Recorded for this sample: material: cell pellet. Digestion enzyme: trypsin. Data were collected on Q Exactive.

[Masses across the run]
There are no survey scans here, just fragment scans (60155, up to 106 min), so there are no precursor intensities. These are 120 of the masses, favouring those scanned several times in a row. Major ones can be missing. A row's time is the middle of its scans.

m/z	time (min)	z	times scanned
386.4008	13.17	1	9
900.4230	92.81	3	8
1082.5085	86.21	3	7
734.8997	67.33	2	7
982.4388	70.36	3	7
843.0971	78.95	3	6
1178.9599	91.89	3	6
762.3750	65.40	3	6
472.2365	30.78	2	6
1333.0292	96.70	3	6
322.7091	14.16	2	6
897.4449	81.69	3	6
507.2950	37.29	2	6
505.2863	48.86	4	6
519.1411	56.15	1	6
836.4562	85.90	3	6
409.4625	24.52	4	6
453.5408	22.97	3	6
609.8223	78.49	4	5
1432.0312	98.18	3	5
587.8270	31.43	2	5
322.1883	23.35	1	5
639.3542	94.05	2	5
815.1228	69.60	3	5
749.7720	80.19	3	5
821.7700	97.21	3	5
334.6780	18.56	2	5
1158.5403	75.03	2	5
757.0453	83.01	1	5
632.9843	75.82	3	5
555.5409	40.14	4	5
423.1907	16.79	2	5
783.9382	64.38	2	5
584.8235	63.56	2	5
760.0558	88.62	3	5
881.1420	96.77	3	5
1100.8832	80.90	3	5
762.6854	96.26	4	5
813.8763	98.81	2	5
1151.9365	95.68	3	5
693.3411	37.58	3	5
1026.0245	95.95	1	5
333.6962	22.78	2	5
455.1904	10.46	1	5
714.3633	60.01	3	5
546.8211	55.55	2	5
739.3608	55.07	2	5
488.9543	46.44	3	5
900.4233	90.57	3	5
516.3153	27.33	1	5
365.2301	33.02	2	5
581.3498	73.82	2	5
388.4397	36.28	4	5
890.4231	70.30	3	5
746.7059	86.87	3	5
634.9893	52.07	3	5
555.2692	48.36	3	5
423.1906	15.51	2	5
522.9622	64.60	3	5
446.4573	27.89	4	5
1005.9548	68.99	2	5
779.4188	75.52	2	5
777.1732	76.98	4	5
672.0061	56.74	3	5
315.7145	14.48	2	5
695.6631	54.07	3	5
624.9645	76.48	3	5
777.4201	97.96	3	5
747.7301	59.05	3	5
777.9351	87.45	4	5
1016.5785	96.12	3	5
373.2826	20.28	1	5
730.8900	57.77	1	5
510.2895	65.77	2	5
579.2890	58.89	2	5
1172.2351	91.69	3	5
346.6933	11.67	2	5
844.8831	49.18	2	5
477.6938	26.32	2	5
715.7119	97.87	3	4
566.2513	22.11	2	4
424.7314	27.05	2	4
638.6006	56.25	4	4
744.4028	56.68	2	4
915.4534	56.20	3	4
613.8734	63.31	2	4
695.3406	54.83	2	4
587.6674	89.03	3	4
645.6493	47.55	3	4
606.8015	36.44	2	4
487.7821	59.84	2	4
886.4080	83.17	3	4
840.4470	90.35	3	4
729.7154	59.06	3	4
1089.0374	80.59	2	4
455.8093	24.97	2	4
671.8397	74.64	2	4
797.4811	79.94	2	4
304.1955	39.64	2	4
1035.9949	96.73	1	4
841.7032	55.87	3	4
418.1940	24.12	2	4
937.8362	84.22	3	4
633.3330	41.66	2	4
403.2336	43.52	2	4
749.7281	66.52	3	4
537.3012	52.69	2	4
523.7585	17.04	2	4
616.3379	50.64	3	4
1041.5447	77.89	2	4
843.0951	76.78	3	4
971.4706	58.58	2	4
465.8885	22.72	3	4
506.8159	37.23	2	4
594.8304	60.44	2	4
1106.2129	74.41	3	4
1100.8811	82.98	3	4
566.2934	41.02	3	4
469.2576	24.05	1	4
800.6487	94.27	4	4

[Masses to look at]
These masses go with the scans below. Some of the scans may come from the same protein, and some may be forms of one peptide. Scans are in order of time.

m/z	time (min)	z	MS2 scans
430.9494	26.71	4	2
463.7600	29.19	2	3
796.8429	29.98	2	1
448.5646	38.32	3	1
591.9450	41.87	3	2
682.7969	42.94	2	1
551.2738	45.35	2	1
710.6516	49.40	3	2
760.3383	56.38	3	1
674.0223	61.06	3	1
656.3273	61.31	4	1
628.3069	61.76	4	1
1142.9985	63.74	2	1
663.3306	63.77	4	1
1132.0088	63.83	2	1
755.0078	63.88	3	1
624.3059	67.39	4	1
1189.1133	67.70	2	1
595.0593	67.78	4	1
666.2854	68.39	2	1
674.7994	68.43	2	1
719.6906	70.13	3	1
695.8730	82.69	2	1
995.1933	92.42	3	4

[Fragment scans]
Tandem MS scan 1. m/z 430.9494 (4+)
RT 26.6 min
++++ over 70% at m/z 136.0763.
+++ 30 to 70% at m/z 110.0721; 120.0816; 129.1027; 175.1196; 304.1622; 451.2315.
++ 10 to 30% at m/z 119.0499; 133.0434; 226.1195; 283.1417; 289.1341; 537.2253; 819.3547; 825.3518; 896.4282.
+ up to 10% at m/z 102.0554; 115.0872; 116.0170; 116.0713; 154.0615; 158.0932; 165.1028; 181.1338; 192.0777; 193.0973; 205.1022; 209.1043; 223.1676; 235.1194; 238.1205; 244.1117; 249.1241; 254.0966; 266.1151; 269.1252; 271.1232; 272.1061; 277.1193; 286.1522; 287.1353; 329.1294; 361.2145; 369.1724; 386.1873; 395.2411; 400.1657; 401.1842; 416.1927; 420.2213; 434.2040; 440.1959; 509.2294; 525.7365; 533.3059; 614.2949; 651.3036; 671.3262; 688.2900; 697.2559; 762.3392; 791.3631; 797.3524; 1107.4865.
Leading candidate: KC[Carbamidomethyl]PAC[Carbamidomethyl]AHPQGYFER
Match confidence: 99%
Protein: Rubrerythrin (rbr, A0A0B7GXI4, Treponema phagedenis)
Fragment annotation: imm E = 102.0554, imm H = 110.0721, imm F = 120.0816, imm C(cam) = 133.0434, imm Y = 136.0763, y1-NH3+ = 158.0932, y1+ = 175.1196, int. AH = 209.1043, y3++ = 226.1195, int. HP = 235.1194, int. FE-CO = 249.1241, b2-H2O+ = 271.1232, b2-NH3+ = 272.1061, int. FE = 277.1193, int. PQG = 283.1417, y2-H2O+ = 286.1522, y2-NH3+ = 287.1353, b2+ = 289.1341, y2+ = 304.1622, int. C[Carbamidomethyl]PA = 329.1294, b3+ = 386.1873, int. PAC[Carbamidomethyl]A = 400.1657, y3-NH3+ = 434.2040, b4-NH3+ = 440.1959, y3+ = 451.2315, b9++ = 525.7365, int. PAC[Carbamidomethyl]AH = 537.2253, y4+ = 614.2949, b6+ = 688.2900, a7+ = 797.3524, b7+ = 825.3518, y7+ = 896.4282, b10+ = 1107.4865

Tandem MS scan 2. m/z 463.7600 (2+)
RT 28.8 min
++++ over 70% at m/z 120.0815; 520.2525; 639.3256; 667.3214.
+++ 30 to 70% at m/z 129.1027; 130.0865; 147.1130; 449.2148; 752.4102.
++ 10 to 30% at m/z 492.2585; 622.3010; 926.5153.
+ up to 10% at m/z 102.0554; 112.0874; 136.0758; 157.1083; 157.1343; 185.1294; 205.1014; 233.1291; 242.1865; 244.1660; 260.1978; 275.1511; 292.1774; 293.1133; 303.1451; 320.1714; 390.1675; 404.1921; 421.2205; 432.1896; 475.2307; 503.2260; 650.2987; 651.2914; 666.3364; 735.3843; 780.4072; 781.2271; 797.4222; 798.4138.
Leading candidate: RYEAFIK
Match confidence: 99%
Protein: Rubrerythrin (rbr, A0A0B7GXI4, Treponema phagedenis)
Fragment annotation: imm E = 102.0554, imm R-NH3 = 112.0874, imm F = 120.0815, y1-H2O+ = 129.1027, y1-NH3+ = 130.0865, imm Y = 136.0758, y1+ = 147.1130, y2-H2O+ = 242.1865, y2+ = 260.1978, a2+ = 292.1774, int. YE = 293.1133, b2-NH3+ = 303.1451, b2+ = 320.1714, a3+ = 421.2205, b3-NH3+ = 432.1896, b3+ = 449.2148, a4+ = 492.2585, b4-NH3+ = 503.2260, b4+ = 520.2525, a5+ = 639.3256, b5-NH3+ = 650.2987, b5+ = 667.3214, a6+ = 752.4102, b6+ = 780.4072, prec+ = 926.5153

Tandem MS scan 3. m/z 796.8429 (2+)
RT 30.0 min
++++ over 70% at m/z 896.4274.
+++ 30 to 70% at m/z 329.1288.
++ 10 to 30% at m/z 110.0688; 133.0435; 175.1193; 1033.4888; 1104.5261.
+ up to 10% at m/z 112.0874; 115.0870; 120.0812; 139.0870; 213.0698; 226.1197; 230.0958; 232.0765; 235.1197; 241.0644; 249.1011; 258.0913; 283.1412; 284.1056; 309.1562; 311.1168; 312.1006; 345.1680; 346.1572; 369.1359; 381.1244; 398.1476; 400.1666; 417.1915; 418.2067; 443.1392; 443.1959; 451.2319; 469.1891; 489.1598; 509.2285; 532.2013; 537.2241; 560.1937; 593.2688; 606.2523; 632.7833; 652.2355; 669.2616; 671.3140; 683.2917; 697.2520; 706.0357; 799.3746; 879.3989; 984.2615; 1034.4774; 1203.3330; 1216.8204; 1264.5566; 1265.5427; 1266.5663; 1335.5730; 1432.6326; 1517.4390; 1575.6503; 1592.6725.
Compared with scan 1, the neutral mass is about 128.10 Da lighter. Recurring here: scan 1's y1+, y3+ and y7+. Moved by the same mass: that scan's b3+ to 258.0913 (b2+ here), b6+ to 560.1937 (b5+ here), b7+ to 697.2520 (b6+ here).
Leading candidate: C[Carbamidomethyl]PAC[Carbamidomethyl]AHPQGYFER
Match confidence: 99%
Protein: Rubrerythrin (rbr, A0A0B7GXI4, Treponema phagedenis)
Fragment annotation: imm R-NH3 = 112.0874, imm F = 120.0812, a1+ = 133.0435, y1+ = 175.1193, int. PQ = 226.1197, a2+ = 230.0958, int. AC[Carbamidomethyl] = 232.0765, int. HP = 235.1197, b2+ = 258.0913, int. PQG = 283.1412, b3-H2O+ = 311.1168, b3+ = 329.1288, int. C[Carbamidomethyl]AH = 369.1359, int. PAC[Carbamidomethyl]A = 400.1666, y3+ = 451.2319, b4+ = 489.1598, a5+ = 532.2013, int. PAC[Carbamidomethyl]AH = 537.2241, b5+ = 560.1937, int. PQGYF = 593.2688, y10++ = 632.7833, a6+ = 669.2616, y5+ = 671.3140, b6+ = 697.2520, y6+ = 799.3746, y7-NH3+ = 879.3989, y7+ = 896.4274, y8+ = 1033.4888, y9+ = 1104.5261, y10+ = 1264.5566, y12+ = 1432.6326, prec+ = 1592.6725

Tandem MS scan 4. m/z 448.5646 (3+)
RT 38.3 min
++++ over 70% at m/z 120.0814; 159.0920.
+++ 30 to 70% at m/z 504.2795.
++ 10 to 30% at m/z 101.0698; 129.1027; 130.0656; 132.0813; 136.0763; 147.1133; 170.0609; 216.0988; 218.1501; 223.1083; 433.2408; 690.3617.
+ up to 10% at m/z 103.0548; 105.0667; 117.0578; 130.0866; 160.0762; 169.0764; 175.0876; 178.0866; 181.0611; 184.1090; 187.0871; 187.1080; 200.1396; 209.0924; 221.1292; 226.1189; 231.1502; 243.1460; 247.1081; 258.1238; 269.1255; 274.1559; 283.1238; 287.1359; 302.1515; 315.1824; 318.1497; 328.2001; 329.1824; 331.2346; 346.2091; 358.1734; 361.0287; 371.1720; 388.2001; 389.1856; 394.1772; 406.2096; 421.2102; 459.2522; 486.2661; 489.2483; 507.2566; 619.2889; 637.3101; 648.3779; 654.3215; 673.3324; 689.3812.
Leading candidate: NKYTFWASQAK
Match confidence: 99%
Protein: Rubrerythrin (rbr, A0A0B7GXI4, Treponema phagedenis)
Fragment annotation: imm Q = 101.0698, imm F = 120.0814, y1-H2O+ = 129.1027, y1-NH3+ = 130.0866, imm Y = 136.0763, y1+ = 147.1133, imm W = 159.0920, y2-H2O+ = 200.1396, int. SQ = 216.0988, y2+ = 218.1501, b2-NH3+ = 226.1189, b2+ = 243.1460, int. WA = 258.1238, int. ASQ-H2O = 269.1255, int. ASQ = 287.1359, y3-H2O+ = 328.2001, y3-NH3+ = 329.1824, y3+ = 346.2091, int. ASQA = 358.1734, b3-H2O+ = 388.2001, b3-NH3+ = 389.1856, b3+ = 406.2096, y4+ = 433.2408, y5-H2O+ = 486.2661, b4-H2O+ = 489.2483, y5+ = 504.2795, b4+ = 507.2566, b5+ = 654.3215, y6-NH3+ = 673.3324, y6+ = 690.3617

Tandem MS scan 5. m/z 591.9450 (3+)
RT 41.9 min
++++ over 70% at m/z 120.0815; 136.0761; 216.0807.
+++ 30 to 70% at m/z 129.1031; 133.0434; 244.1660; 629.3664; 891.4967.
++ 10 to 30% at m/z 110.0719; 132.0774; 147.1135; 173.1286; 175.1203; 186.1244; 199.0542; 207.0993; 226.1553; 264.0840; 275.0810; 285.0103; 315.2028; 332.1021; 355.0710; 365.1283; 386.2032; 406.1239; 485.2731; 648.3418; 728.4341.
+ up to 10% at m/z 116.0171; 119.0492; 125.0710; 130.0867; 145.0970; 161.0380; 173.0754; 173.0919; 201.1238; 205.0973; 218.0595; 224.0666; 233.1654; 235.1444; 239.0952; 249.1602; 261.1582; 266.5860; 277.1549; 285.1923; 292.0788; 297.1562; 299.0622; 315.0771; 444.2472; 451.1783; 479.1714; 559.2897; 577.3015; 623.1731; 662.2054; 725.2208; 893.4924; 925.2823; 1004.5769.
Leading candidate: C[Carbamidomethyl]MNC[Carbamidomethyl]GFIYVGKEAPK
Match confidence: 99%
Protein: Rubrerythrin (rbr, A0A0B7GXI4, Treponema phagedenis)
Fragment annotation: imm F = 120.0815, y1-H2O+ = 129.1031, y1-NH3+ = 130.0867, a1+ = 133.0434, imm Y = 136.0761, y1+ = 147.1135, int. GK = 186.1244, int. GF = 205.0973, int. C[Carbamidomethyl]G = 218.0595, y2-H2O+ = 226.1553, int. FI-CO = 233.1654, y2+ = 244.1660, int. IY-CO = 249.1602, int. FI = 261.1582, a2+ = 264.0840, int. NC[Carbamidomethyl] = 275.0810, int. IY = 277.1549, int. VGK = 285.1923, b2+ = 292.0788, y3+ = 315.2028, int. NC[Carbamidomethyl]G = 332.1021, int. C[Carbamidomethyl]GF = 365.1283, int. GKEA = 386.2032, b3+ = 406.1239, y4+ = 444.2472, int. NC[Carbamidomethyl]GF = 479.1714, b5+ = 623.1731, y6+ = 629.3664, y7+ = 728.4341, y8+ = 891.4967, y9+ = 1004.5769

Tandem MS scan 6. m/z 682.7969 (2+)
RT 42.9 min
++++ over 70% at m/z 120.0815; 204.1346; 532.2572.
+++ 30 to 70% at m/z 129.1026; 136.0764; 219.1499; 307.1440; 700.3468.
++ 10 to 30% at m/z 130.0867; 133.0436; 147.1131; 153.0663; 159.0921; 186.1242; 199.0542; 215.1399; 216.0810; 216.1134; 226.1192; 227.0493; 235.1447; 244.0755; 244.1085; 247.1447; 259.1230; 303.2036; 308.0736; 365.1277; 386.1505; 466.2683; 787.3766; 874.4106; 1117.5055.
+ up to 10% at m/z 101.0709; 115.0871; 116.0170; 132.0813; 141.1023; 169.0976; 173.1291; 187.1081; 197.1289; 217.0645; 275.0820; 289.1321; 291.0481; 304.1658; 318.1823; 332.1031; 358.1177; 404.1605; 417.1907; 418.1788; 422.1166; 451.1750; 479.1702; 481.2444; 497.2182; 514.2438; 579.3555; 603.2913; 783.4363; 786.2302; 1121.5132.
Leading candidate: C[Carbamidomethyl]M[Oxidation]NC[Carbamidomethyl]GFIYVGK
Match confidence: 99%
Protein: Rubrerythrin (rbr, A0A0B7GXI4, Treponema phagedenis)
Fragment annotation: imm F = 120.0815, y1-H2O+ = 129.1026, y1-NH3+ = 130.0867, a1+ = 133.0436, imm Y = 136.0764, y1+ = 147.1131, y2-H2O+ = 186.1242, y2-NH3+ = 187.1081, y2+ = 204.1346, b2-CH4SO+ = 244.0755, y3+ = 303.2036, b2+ = 308.0736, int. GFI = 318.1823, int. NC[Carbamidomethyl]G = 332.1031, b3-CH4SO+ = 358.1177, int. C[Carbamidomethyl]GF = 365.1277, b3+ = 422.1166, y4+ = 466.2683, int. NC[Carbamidomethyl]GF = 479.1702, int. GFIY = 481.2444, y5+ = 579.3555, y7+ = 783.4363, b6+ = 786.2302

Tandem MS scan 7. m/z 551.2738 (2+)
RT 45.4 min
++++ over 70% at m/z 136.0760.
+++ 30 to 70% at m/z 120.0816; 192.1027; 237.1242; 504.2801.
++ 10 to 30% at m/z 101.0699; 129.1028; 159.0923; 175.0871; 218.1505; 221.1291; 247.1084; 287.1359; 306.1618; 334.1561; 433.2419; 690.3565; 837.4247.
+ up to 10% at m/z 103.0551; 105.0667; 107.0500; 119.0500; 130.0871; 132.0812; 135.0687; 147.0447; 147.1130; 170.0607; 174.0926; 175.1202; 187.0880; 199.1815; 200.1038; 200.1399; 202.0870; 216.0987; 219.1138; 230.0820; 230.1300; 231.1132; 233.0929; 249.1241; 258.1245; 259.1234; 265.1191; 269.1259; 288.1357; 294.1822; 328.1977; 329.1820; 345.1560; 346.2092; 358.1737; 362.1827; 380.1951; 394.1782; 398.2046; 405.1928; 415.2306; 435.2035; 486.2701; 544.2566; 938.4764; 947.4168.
Relative to scan 4, this peptide measures about 242.14 Da lighter. Recurring here: scan 4's y1+, y2+, y3+, y4+, y5+ and y6+. Moved by the same mass: scan 4's b4+ to 265.1191 (b2+ here).
Leading candidate: YTFWASQAK
Match confidence: 99%
Protein: Rubrerythrin (rbr, A0A0B7GXI4, Treponema phagedenis)
Fragment annotation: imm Q = 101.0699, imm F = 120.0816, y1-H2O+ = 129.1028, y1-NH3+ = 130.0871, imm Y = 136.0760, y1+ = 147.1130, imm W = 159.0923, int. QA = 200.1038, y2-H2O+ = 200.1399, int. SQ = 216.0987, y2+ = 218.1505, int. TF-CO = 221.1291, int. WA-CO = 230.1300, int. TF-H2O = 231.1132, a2+ = 237.1242, b2-H2O+ = 247.1084, int. TF = 249.1241, int. WA = 258.1245, b2+ = 265.1191, int. ASQ-H2O = 269.1259, int. ASQ = 287.1359, int. FW-CO = 306.1618, y3-H2O+ = 328.1977, y3-NH3+ = 329.1820, int. FW = 334.1561, int. WAS = 345.1560, y3+ = 346.2092, int. ASQA = 358.1737, b3-H2O+ = 394.1782, int. FWA = 405.1928, y4-H2O+ = 415.2306, y4+ = 433.2419, int. TFW = 435.2035, y5-H2O+ = 486.2701, y5+ = 504.2801, y6+ = 690.3565, y7+ = 837.4247, y8+ = 938.4764

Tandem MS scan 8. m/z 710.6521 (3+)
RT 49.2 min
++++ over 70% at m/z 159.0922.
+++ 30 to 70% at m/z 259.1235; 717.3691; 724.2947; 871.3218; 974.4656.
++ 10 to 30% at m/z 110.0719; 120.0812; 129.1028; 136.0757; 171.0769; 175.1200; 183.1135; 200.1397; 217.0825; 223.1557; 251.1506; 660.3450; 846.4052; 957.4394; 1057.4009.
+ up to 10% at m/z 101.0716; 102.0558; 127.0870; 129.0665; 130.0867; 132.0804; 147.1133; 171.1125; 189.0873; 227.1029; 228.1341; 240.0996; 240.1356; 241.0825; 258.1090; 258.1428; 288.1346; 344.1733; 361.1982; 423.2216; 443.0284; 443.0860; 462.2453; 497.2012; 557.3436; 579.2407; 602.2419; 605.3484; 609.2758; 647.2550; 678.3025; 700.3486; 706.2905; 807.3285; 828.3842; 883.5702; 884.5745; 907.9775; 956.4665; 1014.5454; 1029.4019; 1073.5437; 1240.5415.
Leading candidate: HLEDNDM[Oxidation]WVQEGPTTWR
Match confidence: 99%
Protein: Rubrerythrin (rbr, A0A0B7GXI4, Treponema phagedenis)
Fragment annotation: imm Q = 101.0716, imm E = 102.0558, imm H = 110.0719, imm W = 159.0922, y1+ = 175.1200, int. VQ-CO = 200.1397, a2+ = 223.1557, int. VQ = 228.1341, int. QE-H2O = 240.0996, b2+ = 251.1506, int. QE = 258.1090, int. TW = 288.1346, y2-NH3+ = 344.1733, y2+ = 361.1982, y3+ = 462.2453, y5+ = 660.3450, y6-NH3+ = 700.3486, b6-H2O+ = 706.2905, y6+ = 717.3691, b6+ = 724.2947, b7-CH4SO+ = 807.3285, y7+ = 846.4052, b7+ = 871.3218, y8-H2O+ = 956.4665, y8-NH3+ = 957.4394, y8+ = 974.4656, a8+ = 1029.4019, b8+ = 1057.4009, y9+ = 1073.5437

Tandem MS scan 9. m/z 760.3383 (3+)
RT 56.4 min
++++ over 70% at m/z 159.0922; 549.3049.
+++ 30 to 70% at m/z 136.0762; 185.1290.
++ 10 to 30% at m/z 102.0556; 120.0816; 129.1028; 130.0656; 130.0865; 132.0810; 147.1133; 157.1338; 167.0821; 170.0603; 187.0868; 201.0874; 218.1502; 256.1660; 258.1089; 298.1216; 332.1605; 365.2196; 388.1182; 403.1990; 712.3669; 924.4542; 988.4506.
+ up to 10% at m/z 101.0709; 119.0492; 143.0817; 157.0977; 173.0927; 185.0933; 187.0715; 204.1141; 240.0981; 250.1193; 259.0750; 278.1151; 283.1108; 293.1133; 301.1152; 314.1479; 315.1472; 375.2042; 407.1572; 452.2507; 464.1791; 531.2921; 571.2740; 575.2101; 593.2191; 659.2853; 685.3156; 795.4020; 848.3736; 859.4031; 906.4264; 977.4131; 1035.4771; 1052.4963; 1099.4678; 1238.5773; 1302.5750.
Leading candidate: LAAEGENYEWQEM[Oxidation]YPSFAK
Match confidence: 99%
Protein: Rubrerythrin (rbr, A0A0B7GXI4, Treponema phagedenis)
Fragment annotation: imm Q = 101.0709, imm E = 102.0556, imm F = 120.0816, y1-H2O+ = 129.1028, y1-NH3+ = 130.0865, imm Y = 136.0762, int. AA = 143.0817, y1+ = 147.1133, int. PS-CO = 157.0977, a2+ = 157.1338, imm W = 159.0922, int. PS-H2O = 167.0821, int. AE-CO = 173.0927, int. PS = 185.0933, b2+ = 185.1290, int. EG = 187.0715, int. AE = 201.0874, y2+ = 218.1502, int. QE-H2O = 240.0981, int. NY-CO = 250.1193, b3+ = 256.1660, int. QE = 258.1089, int. NY = 278.1151, int. YE = 293.1133, int. GEN = 301.1152, int. PSF-H2O = 314.1479, int. WQ = 315.1472, int. PSF = 332.1605, y3+ = 365.2196, int. PSFA = 403.1990, int. ENY = 407.1572, y4+ = 452.2507, int. GENY = 464.1791, y5-H2O+ = 531.2921, y5+ = 549.3049, b6+ = 571.2740, b7+ = 685.3156, y6+ = 712.3669, y7-CH4SO+ = 795.4020, b8+ = 848.3736, y7+ = 859.4031, b9+ = 977.4131, y8+ = 988.4506, y9-NH3+ = 1099.4678, y10+ = 1302.5750

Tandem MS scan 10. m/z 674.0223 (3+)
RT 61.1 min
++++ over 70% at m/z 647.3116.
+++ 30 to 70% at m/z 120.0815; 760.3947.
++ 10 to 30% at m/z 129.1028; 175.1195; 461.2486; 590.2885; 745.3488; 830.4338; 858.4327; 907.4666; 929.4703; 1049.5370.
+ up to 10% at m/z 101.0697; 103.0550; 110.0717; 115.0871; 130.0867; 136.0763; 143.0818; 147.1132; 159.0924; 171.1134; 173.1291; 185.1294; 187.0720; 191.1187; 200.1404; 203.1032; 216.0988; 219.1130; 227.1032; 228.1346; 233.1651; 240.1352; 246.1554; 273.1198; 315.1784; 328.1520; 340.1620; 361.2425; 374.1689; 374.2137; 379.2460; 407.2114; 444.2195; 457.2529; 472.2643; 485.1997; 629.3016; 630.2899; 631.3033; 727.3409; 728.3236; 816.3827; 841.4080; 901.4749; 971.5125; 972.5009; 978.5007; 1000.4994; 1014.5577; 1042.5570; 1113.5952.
Leading candidate: GSQTEKNIIAAFIGESQAR
Match confidence: 99%
Protein: Rubrerythrin (rbr, A0A0B7GXI4, Treponema phagedenis)
Fragment annotation: imm Q = 101.0697, int. AA-CO = 115.0871, imm F = 120.0815, int. AA = 143.0818, int. IG = 171.1134, y1+ = 175.1195, int. IA = 185.1294, int. GE = 187.0720, int. AF-CO = 191.1187, int. NI-CO = 200.1404, int. SQ = 216.0988, int. AF = 219.1130, int. NI = 228.1346, y2+ = 246.1554, b3+ = 273.1198, b4+ = 374.1689, y3+ = 374.2137, y4-NH3+ = 444.2195, y4+ = 461.2486, b5-H2O+ = 485.1997, y5+ = 590.2885, y6-H2O+ = 629.3016, y6-NH3+ = 630.2899, b6+ = 631.3033, y6+ = 647.3116, b7-H2O+ = 727.3409, b7-NH3+ = 728.3236, b7+ = 745.3488, y7+ = 760.3947, a8+ = 830.4338, b8-NH3+ = 841.4080, b8+ = 858.4327, y8+ = 907.4666, b9+ = 971.5125, y9+ = 978.5007, a10+ = 1014.5577, b10+ = 1042.5570, y10+ = 1049.5370, b11+ = 1113.5952

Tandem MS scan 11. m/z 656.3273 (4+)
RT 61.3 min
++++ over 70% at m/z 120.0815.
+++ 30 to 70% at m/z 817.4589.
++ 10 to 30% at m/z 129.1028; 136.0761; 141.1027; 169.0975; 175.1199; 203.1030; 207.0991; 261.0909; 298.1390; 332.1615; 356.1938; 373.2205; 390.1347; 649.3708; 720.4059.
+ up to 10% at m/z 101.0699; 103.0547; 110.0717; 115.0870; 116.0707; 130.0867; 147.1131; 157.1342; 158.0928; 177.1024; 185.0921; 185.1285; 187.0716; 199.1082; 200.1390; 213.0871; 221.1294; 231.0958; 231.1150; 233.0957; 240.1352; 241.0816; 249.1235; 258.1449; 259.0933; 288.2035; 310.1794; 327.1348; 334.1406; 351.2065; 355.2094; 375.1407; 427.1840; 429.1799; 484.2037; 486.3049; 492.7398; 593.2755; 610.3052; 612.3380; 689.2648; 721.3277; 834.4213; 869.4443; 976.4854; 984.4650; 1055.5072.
Leading candidate: KEGFMQIAAIFTETADQEKEHAK
Match confidence: 99%
Protein: Rubrerythrin (rbr, A0A0B7GXI4, Treponema phagedenis)
Fragment annotation: imm Q = 101.0699, imm H = 110.0717, imm F = 120.0815, y1-H2O+ = 129.1028, y1-NH3+ = 130.0867, y1+ = 147.1131, y2-H2O+ = 200.1390, b2-H2O+ = 240.1352, b2+ = 258.1449, b3-NH3+ = 298.1390, int. EGF = 334.1406, y3+ = 355.2094, y8++ = 492.7398, b5+ = 593.2755, b11-NH3++ = 610.3052, y5+ = 612.3380, b6+ = 721.3277, b7+ = 834.4213, y7+ = 869.4443, b9+ = 976.4854, y8+ = 984.4650, y9+ = 1055.5072

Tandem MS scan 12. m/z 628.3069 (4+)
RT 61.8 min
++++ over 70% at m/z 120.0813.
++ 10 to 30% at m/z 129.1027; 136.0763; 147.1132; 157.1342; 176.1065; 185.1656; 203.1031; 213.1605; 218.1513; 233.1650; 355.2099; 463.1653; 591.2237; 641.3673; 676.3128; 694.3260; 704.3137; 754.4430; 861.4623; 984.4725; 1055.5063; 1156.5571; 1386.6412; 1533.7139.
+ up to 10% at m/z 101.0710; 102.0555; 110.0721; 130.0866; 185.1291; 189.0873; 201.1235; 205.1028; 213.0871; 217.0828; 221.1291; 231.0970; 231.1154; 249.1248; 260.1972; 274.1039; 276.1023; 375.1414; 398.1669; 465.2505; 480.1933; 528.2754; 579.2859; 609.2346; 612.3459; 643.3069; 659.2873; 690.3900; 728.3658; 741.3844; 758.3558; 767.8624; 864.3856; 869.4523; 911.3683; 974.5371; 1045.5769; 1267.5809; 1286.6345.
Relative to scan 11, the neutral mass is about 112.08 Da lighter. Shared peaks include scan 11's y1+, y3+, y5+, y7+, y8+ and y9+. Moved by the same mass: scan 11's b6+ to 609.2346 (b5+ here), b9+ to 864.3856 (b8+ here).
Leading candidate: EGFM[Oxidation]QIAAIFTETADQEKEHAK
Match confidence: 99%
Protein: Rubrerythrin (rbr, A0A0B7GXI4, Treponema phagedenis)
Fragment annotation: imm Q = 101.0710, a1+ = 102.0555, imm H = 110.0721, imm F = 120.0813, y1-H2O+ = 129.1027, y1-NH3+ = 130.0866, y1+ = 147.1132, int. IA-CO = 157.1342, int. IA = 185.1291, y2-NH3+ = 201.1235, int. TE-CO = 203.1031, int. TE-H2O = 213.0871, y2+ = 218.1513, int. FT-CO = 221.1291, int. TE = 231.0970, int. FT = 249.1248, int. M[Oxidation]Q = 276.1023, y3+ = 355.2099, b4-H2O+ = 463.1653, int. GFM[Oxidation]Q = 480.1933, b5-H2O+ = 591.2237, b5+ = 609.2346, y5+ = 612.3459, y11++ = 643.3069, b6-H2O+ = 704.3137, y6+ = 741.3844, y13-H2O++ = 758.3558, b8+ = 864.3856, y7+ = 869.4523, y8+ = 984.4725, y9+ = 1055.5063, y10+ = 1156.5571, y11-H2O+ = 1267.5809, y12+ = 1386.6412, y13+ = 1533.7139

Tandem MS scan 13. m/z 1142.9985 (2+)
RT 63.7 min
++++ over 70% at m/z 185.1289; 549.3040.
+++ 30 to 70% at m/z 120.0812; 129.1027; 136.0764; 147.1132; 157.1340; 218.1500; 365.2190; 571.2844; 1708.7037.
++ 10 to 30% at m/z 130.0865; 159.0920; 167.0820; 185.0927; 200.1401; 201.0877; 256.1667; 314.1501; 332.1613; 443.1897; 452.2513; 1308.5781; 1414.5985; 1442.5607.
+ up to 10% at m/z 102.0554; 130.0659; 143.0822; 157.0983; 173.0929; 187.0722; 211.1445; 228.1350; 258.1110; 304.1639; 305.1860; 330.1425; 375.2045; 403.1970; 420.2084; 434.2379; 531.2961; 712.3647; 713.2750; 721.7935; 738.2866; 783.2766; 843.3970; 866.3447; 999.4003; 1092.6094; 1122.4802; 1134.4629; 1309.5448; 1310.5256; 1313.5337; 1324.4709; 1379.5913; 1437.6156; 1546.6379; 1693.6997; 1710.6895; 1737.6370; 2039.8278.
Relative to scan 9, this peptide measures about 5.99 Da heavier. The peaks in common include scan 9's b2+, b3+, y1+, y2+, y3+, y4+, y5+ and y6+. Shifted by that mass: that scan's y10+ to 1308.5781.
Leading candidate: LAAEGENYEWQEMYPSFAK and a sodium ion in place of a proton (+21.982 Da), position not fixed by the fragments
Match confidence: 90%
Protein: Rubrerythrin (rbr, A0A0B7GXI4, Treponema phagedenis)
Fragment annotation: imm E = 102.0554, imm F = 120.0812, y1-H2O+ = 129.1027, y1-NH3+ = 130.0865, imm Y = 136.0764, int. AA = 143.0822, y1+ = 147.1132, int. PS-CO = 157.0983, a2+ = 157.1340, imm W = 159.0920, int. PS-H2O = 167.0820, int. AE-CO = 173.0929, int. PS = 185.0927, b2+ = 185.1289, int. EG = 187.0722, y2-H2O+ = 200.1401, int. AE = 201.0877, y2+ = 218.1500, b3+ = 256.1667, int. AEG = 258.1110, int. PSF-H2O = 314.1501, int. PSF = 332.1613, y3+ = 365.2190, int. PSFA = 403.1970, y4-H2O+ = 434.2379, y4+ = 452.2513, y5-H2O+ = 531.2961, y5+ = 549.3040, y6+ = 712.3647, y10+ = 1308.5781, y11+ = 1437.6156

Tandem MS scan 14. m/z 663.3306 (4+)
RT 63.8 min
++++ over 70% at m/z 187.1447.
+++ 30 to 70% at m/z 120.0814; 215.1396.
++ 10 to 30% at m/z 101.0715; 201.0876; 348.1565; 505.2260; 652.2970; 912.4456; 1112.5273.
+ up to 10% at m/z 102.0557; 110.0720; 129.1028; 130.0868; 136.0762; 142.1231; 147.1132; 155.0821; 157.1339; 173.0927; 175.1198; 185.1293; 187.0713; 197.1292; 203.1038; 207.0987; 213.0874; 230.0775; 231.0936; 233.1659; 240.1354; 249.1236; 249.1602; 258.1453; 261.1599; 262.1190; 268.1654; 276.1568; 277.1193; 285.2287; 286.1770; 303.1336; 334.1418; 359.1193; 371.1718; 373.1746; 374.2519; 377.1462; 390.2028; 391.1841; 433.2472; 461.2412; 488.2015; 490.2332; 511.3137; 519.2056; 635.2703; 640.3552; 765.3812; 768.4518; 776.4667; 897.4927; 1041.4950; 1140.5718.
Leading candidate: EGFMQIAAIFTETADQEKEHAKR
Match confidence: 90%
Protein: Rubrerythrin (rbr, A0A0B7GXI4, Treponema phagedenis)
Fragment annotation: imm Q = 101.0715, a1+ = 102.0557, imm H = 110.0720, imm F = 120.0814, y1+ = 175.1198, b2+ = 187.0713, b3+ = 334.1418, y3+ = 374.2519, y4+ = 511.3137, y5+ = 640.3552, y6+ = 768.4518, y7+ = 897.4927, y9+ = 1140.5718
Another precursor seems to contribute: TLAEFLFNDEK, 2+, precursor 663.83. Ions: y1+ = 147.1132, b2+ = 215.1396, y2+ = 276.1568, b3+ = 286.1770, y3+ = 391.1841, y4+ = 505.2260, y5+ = 652.2970, y6+ = 765.3812, y7+ = 912.4456, y8+ = 1041.4950, y9+ = 1112.5273

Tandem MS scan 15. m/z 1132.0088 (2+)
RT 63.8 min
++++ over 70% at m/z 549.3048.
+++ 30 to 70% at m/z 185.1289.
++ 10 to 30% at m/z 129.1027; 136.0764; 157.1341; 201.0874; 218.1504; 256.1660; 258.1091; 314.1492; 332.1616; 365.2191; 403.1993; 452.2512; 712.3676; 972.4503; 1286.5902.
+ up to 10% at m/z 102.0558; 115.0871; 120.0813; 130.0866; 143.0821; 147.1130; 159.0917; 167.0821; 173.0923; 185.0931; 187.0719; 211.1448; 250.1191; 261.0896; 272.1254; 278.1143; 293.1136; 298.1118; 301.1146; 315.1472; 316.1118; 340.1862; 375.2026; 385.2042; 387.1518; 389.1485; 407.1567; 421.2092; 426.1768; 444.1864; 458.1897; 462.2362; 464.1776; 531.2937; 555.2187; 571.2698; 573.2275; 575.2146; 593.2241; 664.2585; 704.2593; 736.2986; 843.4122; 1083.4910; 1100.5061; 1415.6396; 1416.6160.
Relative to scan 9, the neutral mass is about 15.99 Da lighter. The peaks in common include that scan's b3+, b6+, y1+, y2+, y3+, y4+, y5+ and y6+. Moved by the same mass: scan 9's y7+ to 843.4122, y8+ to 972.4503, y10+ to 1286.5902.
Leading candidate: LAAEGENYEWQEMYPSFAK
Match confidence: 99%
Protein: Rubrerythrin (rbr, A0A0B7GXI4, Treponema phagedenis)
Fragment annotation: imm E = 102.0558, int. AA-CO = 115.0871, imm F = 120.0813, y1-H2O+ = 129.1027, y1-NH3+ = 130.0866, imm Y = 136.0764, int. AA = 143.0821, y1+ = 147.1130, a2+ = 157.1341, imm W = 159.0917, int. PS-H2O = 167.0821, int. AE-CO = 173.0923, int. PS = 185.0931, b2+ = 185.1289, int. EG = 187.0719, int. AE = 201.0874, y2+ = 218.1504, int. NY-CO = 250.1191, b3+ = 256.1660, int. QE = 258.1091, int. EM = 261.0896, int. AAE = 272.1254, int. NY = 278.1143, int. YE = 293.1136, int. GEN = 301.1146, int. PSF-H2O = 314.1492, int. WQ = 315.1472, int. EGE = 316.1118, int. PSF = 332.1616, y3+ = 365.2191, int. AEGE = 387.1518, int. QEM = 389.1485, int. PSFA = 403.1993, int. ENY = 407.1567, int. EWQ-H2O = 426.1768, int. EWQ = 444.1864, y4+ = 452.2512, int. GENY = 464.1776, y5-H2O+ = 531.2937, y5+ = 549.3048, b6+ = 571.2698, int. EWQE = 573.2275, y6+ = 712.3676, y7+ = 843.4122, y8+ = 972.4503, y9-NH3+ = 1083.4910, y9+ = 1100.5061, y10+ = 1286.5902, y11+ = 1415.6396

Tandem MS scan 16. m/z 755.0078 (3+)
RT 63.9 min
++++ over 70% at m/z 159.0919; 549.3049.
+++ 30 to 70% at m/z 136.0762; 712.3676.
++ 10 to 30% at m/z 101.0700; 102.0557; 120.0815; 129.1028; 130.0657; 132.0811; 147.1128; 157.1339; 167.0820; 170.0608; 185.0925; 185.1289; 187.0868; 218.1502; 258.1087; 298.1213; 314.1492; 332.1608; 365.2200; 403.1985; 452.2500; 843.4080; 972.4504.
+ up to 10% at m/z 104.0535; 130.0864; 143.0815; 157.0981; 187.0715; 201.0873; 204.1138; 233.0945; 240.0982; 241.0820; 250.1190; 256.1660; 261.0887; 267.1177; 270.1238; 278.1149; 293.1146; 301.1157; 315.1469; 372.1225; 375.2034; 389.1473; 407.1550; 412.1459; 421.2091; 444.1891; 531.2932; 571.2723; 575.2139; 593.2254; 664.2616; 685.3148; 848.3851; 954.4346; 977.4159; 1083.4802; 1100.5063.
Same neutral mass as scan 15, at another charge and at about the same time. Recurring here: scan 15's y2+, y3+, y4+, y5+, y6+, y7+, y8+ and y9+.
Leading candidate: LAAEGENYEWQEMYPSFAK
Match confidence: 99%
Protein: Rubrerythrin (rbr, A0A0B7GXI4, Treponema phagedenis)
Fragment annotation: imm Q = 101.0700, imm E = 102.0557, imm M = 104.0535, imm F = 120.0815, y1-H2O+ = 129.1028, y1-NH3+ = 130.0864, imm Y = 136.0762, int. AA = 143.0815, y1+ = 147.1128, int. PS-CO = 157.0981, a2+ = 157.1339, imm W = 159.0919, int. PS-H2O = 167.0820, int. PS = 185.0925, b2+ = 185.1289, int. EG = 187.0715, int. AE = 201.0873, y2+ = 218.1502, int. EM-CO = 233.0945, int. QE-H2O = 240.0982, int. NY-CO = 250.1190, b3+ = 256.1660, int. QE = 258.1087, int. EM = 261.0887, int. NY = 278.1149, int. YE = 293.1146, int. GEN = 301.1157, int. PSF-H2O = 314.1492, int. WQ = 315.1469, int. PSF = 332.1608, y3+ = 365.2200, int. QEM = 389.1473, int. PSFA = 403.1985, int. ENY = 407.1550, int. EWQ = 444.1891, y4+ = 452.2500, y5-H2O+ = 531.2932, y5+ = 549.3049, b6+ = 571.2723, b7+ = 685.3148, y6+ = 712.3676, y7+ = 843.4080, b8+ = 848.3851, y8-H2O+ = 954.4346, y8+ = 972.4504, b9+ = 977.4159, y9-NH3+ = 1083.4802, y9+ = 1100.5063

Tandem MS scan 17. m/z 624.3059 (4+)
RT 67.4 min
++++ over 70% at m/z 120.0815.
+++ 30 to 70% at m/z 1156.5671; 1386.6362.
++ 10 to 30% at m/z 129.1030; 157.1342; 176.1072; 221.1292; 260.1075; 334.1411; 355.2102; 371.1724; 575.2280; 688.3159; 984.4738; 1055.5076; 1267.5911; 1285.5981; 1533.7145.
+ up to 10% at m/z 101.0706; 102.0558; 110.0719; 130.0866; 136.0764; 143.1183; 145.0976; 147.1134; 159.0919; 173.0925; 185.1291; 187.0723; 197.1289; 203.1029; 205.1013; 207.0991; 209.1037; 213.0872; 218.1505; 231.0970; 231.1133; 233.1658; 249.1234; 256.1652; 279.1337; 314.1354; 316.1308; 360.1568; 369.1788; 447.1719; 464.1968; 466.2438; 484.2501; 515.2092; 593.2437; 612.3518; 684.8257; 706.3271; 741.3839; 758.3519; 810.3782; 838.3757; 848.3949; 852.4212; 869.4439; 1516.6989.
Compared with scan 12, this peptide measures about 16.00 Da lighter. Shared peaks include that scan's y5+, y6+, y7+, y8+, y9+, y10+, y12+ and y13+. Moved by the same mass: scan 12's b5+ to 593.2437, b8+ to 848.3949.
Leading candidate: EGFMQIAAIFTETADQEKEHAK
Match confidence: 99%
Protein: Rubrerythrin (rbr, A0A0B7GXI4, Treponema phagedenis)
Fragment annotation: imm Q = 101.0706, a1+ = 102.0558, imm H = 110.0719, imm F = 120.0815, y1-H2O+ = 129.1030, y1-NH3+ = 130.0866, int. TA-CO = 145.0976, y1+ = 147.1134, int. IA-CO = 157.1342, int. TA = 173.0925, int. IA = 185.1291, b2+ = 187.0723, int. TE-CO = 203.1029, int. HA = 209.1037, int. TE-H2O = 213.0872, y2+ = 218.1505, int. FT-CO = 221.1292, int. TE = 231.0970, int. FT-H2O = 231.1133, int. FT = 249.1234, int. IAA = 256.1652, int. MQ = 260.1075, b3-H2O+ = 316.1308, b3+ = 334.1411, y3+ = 355.2102, b4-H2O+ = 447.1719, int. GFMQ = 464.1968, y4-H2O+ = 466.2438, y4+ = 484.2501, b5-H2O+ = 575.2280, b5+ = 593.2437, y5+ = 612.3518, y12-H2O++ = 684.8257, b6-H2O+ = 688.3159, b6+ = 706.3271, y6+ = 741.3839, y13-H2O++ = 758.3519, b8+ = 848.3949, y7-NH3+ = 852.4212, y7+ = 869.4439, y8+ = 984.4738, y9+ = 1055.5076, y10+ = 1156.5671, y11-H2O+ = 1267.5911, y11+ = 1285.5981, y12+ = 1386.6362, y13-NH3+ = 1516.6989, y13+ = 1533.7145

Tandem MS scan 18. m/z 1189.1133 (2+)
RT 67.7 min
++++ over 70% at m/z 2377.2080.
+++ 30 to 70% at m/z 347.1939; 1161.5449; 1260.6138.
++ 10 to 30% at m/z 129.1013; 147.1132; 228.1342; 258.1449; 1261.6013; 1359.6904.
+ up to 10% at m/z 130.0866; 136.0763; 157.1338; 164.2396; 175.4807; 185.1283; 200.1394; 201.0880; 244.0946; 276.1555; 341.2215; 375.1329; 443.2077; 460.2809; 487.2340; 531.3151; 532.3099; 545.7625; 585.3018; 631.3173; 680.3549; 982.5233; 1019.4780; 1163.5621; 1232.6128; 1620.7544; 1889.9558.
Leading candidate: VAREEGFTEAAVVMENIAIAEK
Match confidence: 90%
Protein: Rubrerythrin (rbr, A0A0B7GXI4, Treponema phagedenis)
Fragment annotation: y1-H2O+ = 129.1013, y1-NH3+ = 130.0866, y1+ = 147.1132, int. IA-CO = 157.1338, int. IA = 185.1283, int. NI-CO = 200.1394, int. EA = 201.0880, int. NI = 228.1342, int. EN = 244.0946, y2-H2O+ = 258.1449, y2+ = 276.1555, int. AAVV = 341.2215, y3+ = 347.1939, int. MEN = 375.1329, y4+ = 460.2809, y5+ = 531.3151, b5+ = 585.3018, b13++ = 680.3549, b9+ = 1019.4780, b11+ = 1161.5449, b12+ = 1260.6138, b13+ = 1359.6904, prec+ = 2377.2080

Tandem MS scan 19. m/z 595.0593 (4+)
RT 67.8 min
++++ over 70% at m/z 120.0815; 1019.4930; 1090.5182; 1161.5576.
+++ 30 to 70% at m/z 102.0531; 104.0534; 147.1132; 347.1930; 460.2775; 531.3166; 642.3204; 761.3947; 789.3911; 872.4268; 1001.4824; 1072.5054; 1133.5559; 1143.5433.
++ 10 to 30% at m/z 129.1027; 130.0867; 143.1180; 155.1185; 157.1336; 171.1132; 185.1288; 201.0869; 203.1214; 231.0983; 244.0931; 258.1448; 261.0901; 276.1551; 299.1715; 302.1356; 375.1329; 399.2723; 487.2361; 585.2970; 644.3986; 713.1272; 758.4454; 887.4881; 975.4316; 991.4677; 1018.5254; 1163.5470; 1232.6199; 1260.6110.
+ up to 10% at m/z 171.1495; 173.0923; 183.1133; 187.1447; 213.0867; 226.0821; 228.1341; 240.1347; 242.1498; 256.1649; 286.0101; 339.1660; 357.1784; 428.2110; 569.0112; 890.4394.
The same neutral mass as scan 18, in a different charge state and at about the same time. Shared peaks include scan 18's b5+, b11+, y1+, y2+, y3+, y4+ and y5+.
Leading candidate: VAREEGFTEAAVVMENIAIAEK
Match confidence: 99%
Protein: Rubrerythrin (rbr, A0A0B7GXI4, Treponema phagedenis)
Fragment annotation: imm M = 104.0534, imm F = 120.0815, y1-H2O+ = 129.1027, y1-NH3+ = 130.0867, a2+ = 143.1180, y1+ = 147.1132, int. IA-CO = 157.1336, b2+ = 171.1132, int. EA-CO = 173.0923, int. IA = 185.1288, int. EA = 201.0869, int. TE-H2O = 213.0867, int. EN-H2O = 226.0821, int. NI = 228.1341, int. TE = 231.0983, int. AAV = 242.1498, int. EN = 244.0931, int. AIA = 256.1649, y2-H2O+ = 258.1448, int. ME = 261.0901, y2+ = 276.1551, int. NIA = 299.1715, int. TEA = 302.1356, int. ENI-H2O = 339.1660, y3+ = 347.1930, int. ENI = 357.1784, int. MEN = 375.1329, y4+ = 460.2775, y5+ = 531.3166, b5+ = 585.2970, b6+ = 642.3204, y6+ = 644.3986, y7+ = 758.4454, a7+ = 761.3947, b7+ = 789.3911, b8-H2O+ = 872.4268, y8+ = 887.4881, b8+ = 890.4394, y9+ = 1018.5254, b10-H2O+ = 1072.5054, b10+ = 1090.5182, a11+ = 1133.5559, b11-H2O+ = 1143.5433, b11+ = 1161.5576

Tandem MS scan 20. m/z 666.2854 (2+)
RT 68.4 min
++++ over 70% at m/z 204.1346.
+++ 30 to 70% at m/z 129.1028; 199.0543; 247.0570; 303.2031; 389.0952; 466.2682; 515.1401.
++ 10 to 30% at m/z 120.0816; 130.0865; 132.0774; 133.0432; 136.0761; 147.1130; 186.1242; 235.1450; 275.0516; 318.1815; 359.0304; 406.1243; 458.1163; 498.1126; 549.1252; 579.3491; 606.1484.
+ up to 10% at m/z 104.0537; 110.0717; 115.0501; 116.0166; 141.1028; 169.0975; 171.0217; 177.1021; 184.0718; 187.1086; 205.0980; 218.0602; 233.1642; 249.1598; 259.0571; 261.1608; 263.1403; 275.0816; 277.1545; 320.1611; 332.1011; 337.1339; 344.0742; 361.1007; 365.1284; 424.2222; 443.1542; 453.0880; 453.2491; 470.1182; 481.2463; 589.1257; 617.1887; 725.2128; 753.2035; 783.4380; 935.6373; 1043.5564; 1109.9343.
Against scan 6, this peptide measures about 33.02 Da lighter. Recurring here: scan 6's y1+, y2+, y3+, y4+, y5+ and y7+. Moved by the same mass: scan 6's b2+ to 275.0516, b3+ to 389.0952.
Leading candidate: C[Pyro-carbamidomethyl]MNC[Carbamidomethyl]GFIYVGK
Match confidence: 75%
Protein: Rubrerythrin (rbr, A0A0B7GXI4, Treponema phagedenis), if the peptide is right
Fragment annotation: imm M = 104.0537, a1+ = 116.0166, imm F = 120.0816, y1-H2O+ = 129.1028, y1-NH3+ = 130.0865, imm C(cam) = 133.0432, imm Y = 136.0761, y1+ = 147.1130, int. GF-CO = 177.1021, y2-H2O+ = 186.1242, y2-NH3+ = 187.1086, y2+ = 204.1346, int. GF = 205.0980, int. C[Carbamidomethyl]G = 218.0602, int. FI-CO = 233.1642, int. YV-CO = 235.1450, a2+ = 247.0570, int. IY-CO = 249.1598, int. FI = 261.1608, int. YV = 263.1403, b2+ = 275.0516, int. NC[Carbamidomethyl] = 275.0816, int. IY = 277.1545, y3+ = 303.2031, int. GFI = 318.1815, int. YVG = 320.1611, int. NC[Carbamidomethyl]G = 332.1011, a3+ = 361.1007, int. C[Carbamidomethyl]GF = 365.1284, b3+ = 389.0952, int. MNC[Carbamidomethyl] = 406.1243, int. FIY = 424.2222, y4+ = 466.2682, int. GFIY = 481.2463, b4+ = 549.1252, y5+ = 579.3491, b5-NH3+ = 589.1257, b5+ = 606.1484, y7+ = 783.4380

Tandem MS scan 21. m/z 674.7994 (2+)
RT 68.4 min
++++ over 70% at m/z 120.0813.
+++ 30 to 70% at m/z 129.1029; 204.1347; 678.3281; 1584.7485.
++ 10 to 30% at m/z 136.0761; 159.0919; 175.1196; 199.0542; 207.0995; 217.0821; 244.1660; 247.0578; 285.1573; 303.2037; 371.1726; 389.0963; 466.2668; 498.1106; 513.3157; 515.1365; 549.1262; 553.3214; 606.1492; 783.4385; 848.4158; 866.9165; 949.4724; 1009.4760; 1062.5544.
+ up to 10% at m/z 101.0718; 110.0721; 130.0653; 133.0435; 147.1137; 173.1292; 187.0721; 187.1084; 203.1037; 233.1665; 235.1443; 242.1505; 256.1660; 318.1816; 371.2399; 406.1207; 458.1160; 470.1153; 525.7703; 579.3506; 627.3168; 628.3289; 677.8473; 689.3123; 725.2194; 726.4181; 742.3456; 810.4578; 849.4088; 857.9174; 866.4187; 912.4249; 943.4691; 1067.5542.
Against scan 6, this peptide measures about 16.00 Da lighter. The peaks in common include that scan's y1+, y2+, y3+, y4+, y5+ and y7+. Shifted by that mass: that scan's b3+ to 406.1207.
Leading candidate: C[Carbamidomethyl]MNC[Carbamidomethyl]GFIYVGK
Match confidence: 99%
Protein: Rubrerythrin (rbr, A0A0B7GXI4, Treponema phagedenis)
Fragment annotation: imm F = 120.0813, y1-H2O+ = 129.1029, a1+ = 133.0435, imm Y = 136.0761, y1+ = 147.1137, y2-NH3+ = 187.1084, y2+ = 204.1347, y3+ = 303.2037, int. GFI = 318.1816, b3-NH3+ = 389.0963, b3+ = 406.1207, y4+ = 466.2668, b4-NH3+ = 549.1262, y5+ = 579.3506, b5-NH3+ = 606.1492, y6+ = 726.4181, y7+ = 783.4385, y8+ = 943.4691

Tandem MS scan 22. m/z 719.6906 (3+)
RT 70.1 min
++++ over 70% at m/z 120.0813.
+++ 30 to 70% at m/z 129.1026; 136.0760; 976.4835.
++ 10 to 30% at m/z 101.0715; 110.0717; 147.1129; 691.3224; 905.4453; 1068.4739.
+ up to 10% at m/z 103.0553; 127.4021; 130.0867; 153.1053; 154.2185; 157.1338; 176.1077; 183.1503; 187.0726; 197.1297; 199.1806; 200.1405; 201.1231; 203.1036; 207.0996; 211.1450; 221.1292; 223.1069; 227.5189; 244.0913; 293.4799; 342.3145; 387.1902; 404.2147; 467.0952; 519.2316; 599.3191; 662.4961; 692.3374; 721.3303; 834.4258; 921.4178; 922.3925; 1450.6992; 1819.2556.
Against scan 11, the neutral mass is about 465.23 Da lighter. Recurring here: that scan's b6+, b7+, b9+ and y1+. Shifted by that mass: that scan's y7+ to 404.2147 (y3+ here), y8+ to 519.2316 (y4+ here).
Leading candidate: KEGFMQIAAIFTETADQEK
Match confidence: 99%
Protein: Rubrerythrin (rbr, A0A0B7GXI4, Treponema phagedenis)
Fragment annotation: imm Q = 101.0715, imm F = 120.0813, y1-H2O+ = 129.1026, y1-NH3+ = 130.0867, y1+ = 147.1129, int. EG = 187.0726, b4-NH3++ = 223.1069, int. DQ = 244.0913, y3-NH3+ = 387.1902, y3+ = 404.2147, y4+ = 519.2316, y6+ = 691.3224, b6+ = 721.3303, b7+ = 834.4258, b8+ = 905.4453, y8+ = 921.4178, b9+ = 976.4835, y9+ = 1068.4739

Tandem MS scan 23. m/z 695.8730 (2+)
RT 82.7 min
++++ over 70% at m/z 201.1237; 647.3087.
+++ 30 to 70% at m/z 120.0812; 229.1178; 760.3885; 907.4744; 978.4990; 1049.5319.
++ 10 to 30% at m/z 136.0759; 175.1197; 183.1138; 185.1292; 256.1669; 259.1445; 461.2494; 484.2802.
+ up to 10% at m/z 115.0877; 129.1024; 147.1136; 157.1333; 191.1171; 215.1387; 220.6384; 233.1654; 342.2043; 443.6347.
Compared with scan 10, the neutral mass is about 629.31 Da lighter. Shared peaks include that scan's y1+, y4+, y6+, y7+, y8+, y9+ and y10+. Moved by the same mass: scan 10's b8+ to 229.1178 (b2+ here), b9+ to 342.2043 (b3+ here), b11+ to 484.2802 (b5+ here).
Leading candidate: N[Deamidated]IIAAFIGESQAR
Match confidence: 98%
Protein: Rubrerythrin (rbr, A0A0B7GXI4, Treponema phagedenis)
Fragment annotation: imm F = 120.0812, int. IA-CO = 157.1333, y1+ = 175.1197, int. IA = 185.1292, a2+ = 201.1237, b2+ = 229.1178, int. IAA = 256.1669, b3+ = 342.2043, y4+ = 461.2494, b5+ = 484.2802, y6+ = 647.3087, y7+ = 760.3885, y8+ = 907.4744, y9+ = 978.4990, y10+ = 1049.5319

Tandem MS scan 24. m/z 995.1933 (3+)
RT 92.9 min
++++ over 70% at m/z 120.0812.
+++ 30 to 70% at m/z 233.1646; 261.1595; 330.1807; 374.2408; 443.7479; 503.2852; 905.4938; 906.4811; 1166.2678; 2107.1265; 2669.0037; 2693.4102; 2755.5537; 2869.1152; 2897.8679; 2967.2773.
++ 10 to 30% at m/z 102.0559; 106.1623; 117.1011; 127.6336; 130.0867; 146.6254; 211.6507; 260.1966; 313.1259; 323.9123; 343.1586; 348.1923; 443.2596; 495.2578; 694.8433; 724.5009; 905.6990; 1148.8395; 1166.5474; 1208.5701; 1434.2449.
Leading candidate: LFSFLEGGEVELTVSAGAGTITSTLENLK
Match confidence: 90%
Protein: Rubrerythrin (rbr, A0A0B7GXI4, Treponema phagedenis)
Fragment annotation: imm E = 102.0559, imm F = 120.0812, y1-NH3+ = 130.0867, a2+ = 233.1646, y2+ = 260.1966, b2+ = 261.1595, b3-H2O+ = 330.1807, int. GGEV = 343.1586, b3+ = 348.1923, y3+ = 374.2408, b4+ = 495.2578, y4+ = 503.2852, y8+ = 905.4938, b11+ = 1208.5701

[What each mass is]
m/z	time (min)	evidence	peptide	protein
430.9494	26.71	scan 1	KC[Carbamidomethyl]PAC[Carbamidomethyl]AHPQGYFER	rbr
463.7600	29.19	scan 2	RYEAFIK	rbr
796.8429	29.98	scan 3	C[Carbamidomethyl]PAC[Carbamidomethyl]AHPQGYFER	rbr
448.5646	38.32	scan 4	NKYTFWASQAK	rbr
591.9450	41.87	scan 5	C[Carbamidomethyl]MNC[Carbamidomethyl]GFIYVGKEAPK	rbr
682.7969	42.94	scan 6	C[Carbamidomethyl]M[Oxidation]NC[Carbamidomethyl]GFIYVGK	rbr
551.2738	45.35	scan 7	YTFWASQAK	rbr
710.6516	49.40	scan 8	HLEDNDM[Oxidation]WVQEGPTTWR	rbr
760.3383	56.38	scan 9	LAAEGENYEWQEM[Oxidation]YPSFAK	rbr
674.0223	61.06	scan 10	GSQTEKNIIAAFIGESQAR	rbr
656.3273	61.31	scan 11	KEGFMQIAAIFTETADQEKEHAK	rbr
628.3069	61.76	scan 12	EGFM[Oxidation]QIAAIFTETADQEKEHAK	rbr
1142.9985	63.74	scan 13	LAAEGENYEWQEMYPSFAK, carrying a sodium ion in place of a proton (+21.982 Da) at an undetermined site	rbr
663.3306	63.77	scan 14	EGFMQIAAIFTETADQEKEHAKR	rbr
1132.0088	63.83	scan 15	LAAEGENYEWQEMYPSFAK	rbr
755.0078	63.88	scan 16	LAAEGENYEWQEMYPSFAK	rbr
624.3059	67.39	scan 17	EGFMQIAAIFTETADQEKEHAK	rbr
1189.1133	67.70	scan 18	VAREEGFTEAAVVMENIAIAEK	rbr
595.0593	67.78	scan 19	VAREEGFTEAAVVMENIAIAEK	rbr
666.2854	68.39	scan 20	C[Pyro-carbamidomethyl]MNC[Carbamidomethyl]GFIYVGK (uncertain)	rbr, if the peptide is right
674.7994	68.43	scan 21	C[Carbamidomethyl]MNC[Carbamidomethyl]GFIYVGK	rbr
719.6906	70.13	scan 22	KEGFMQIAAIFTETADQEK	rbr
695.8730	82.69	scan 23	N[Deamidated]IIAAFIGESQAR	rbr
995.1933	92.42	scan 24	LFSFLEGGEVELTVSAGAGTITSTLENLK	rbr

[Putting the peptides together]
- Scans 1, 2, 3, 4, 5, 6, 7, 8, 9, 10, 11, 12, 13, 14, 15, 16, 17, 18, 19, 21, 22, 23 and 24: 17 peptides of Rubrerythrin (rbr, A0A0B7GXI4, Treponema phagedenis). These scans cover residues 6-129 and 134-186 of its 191 residues. Scan 20 may belong here too.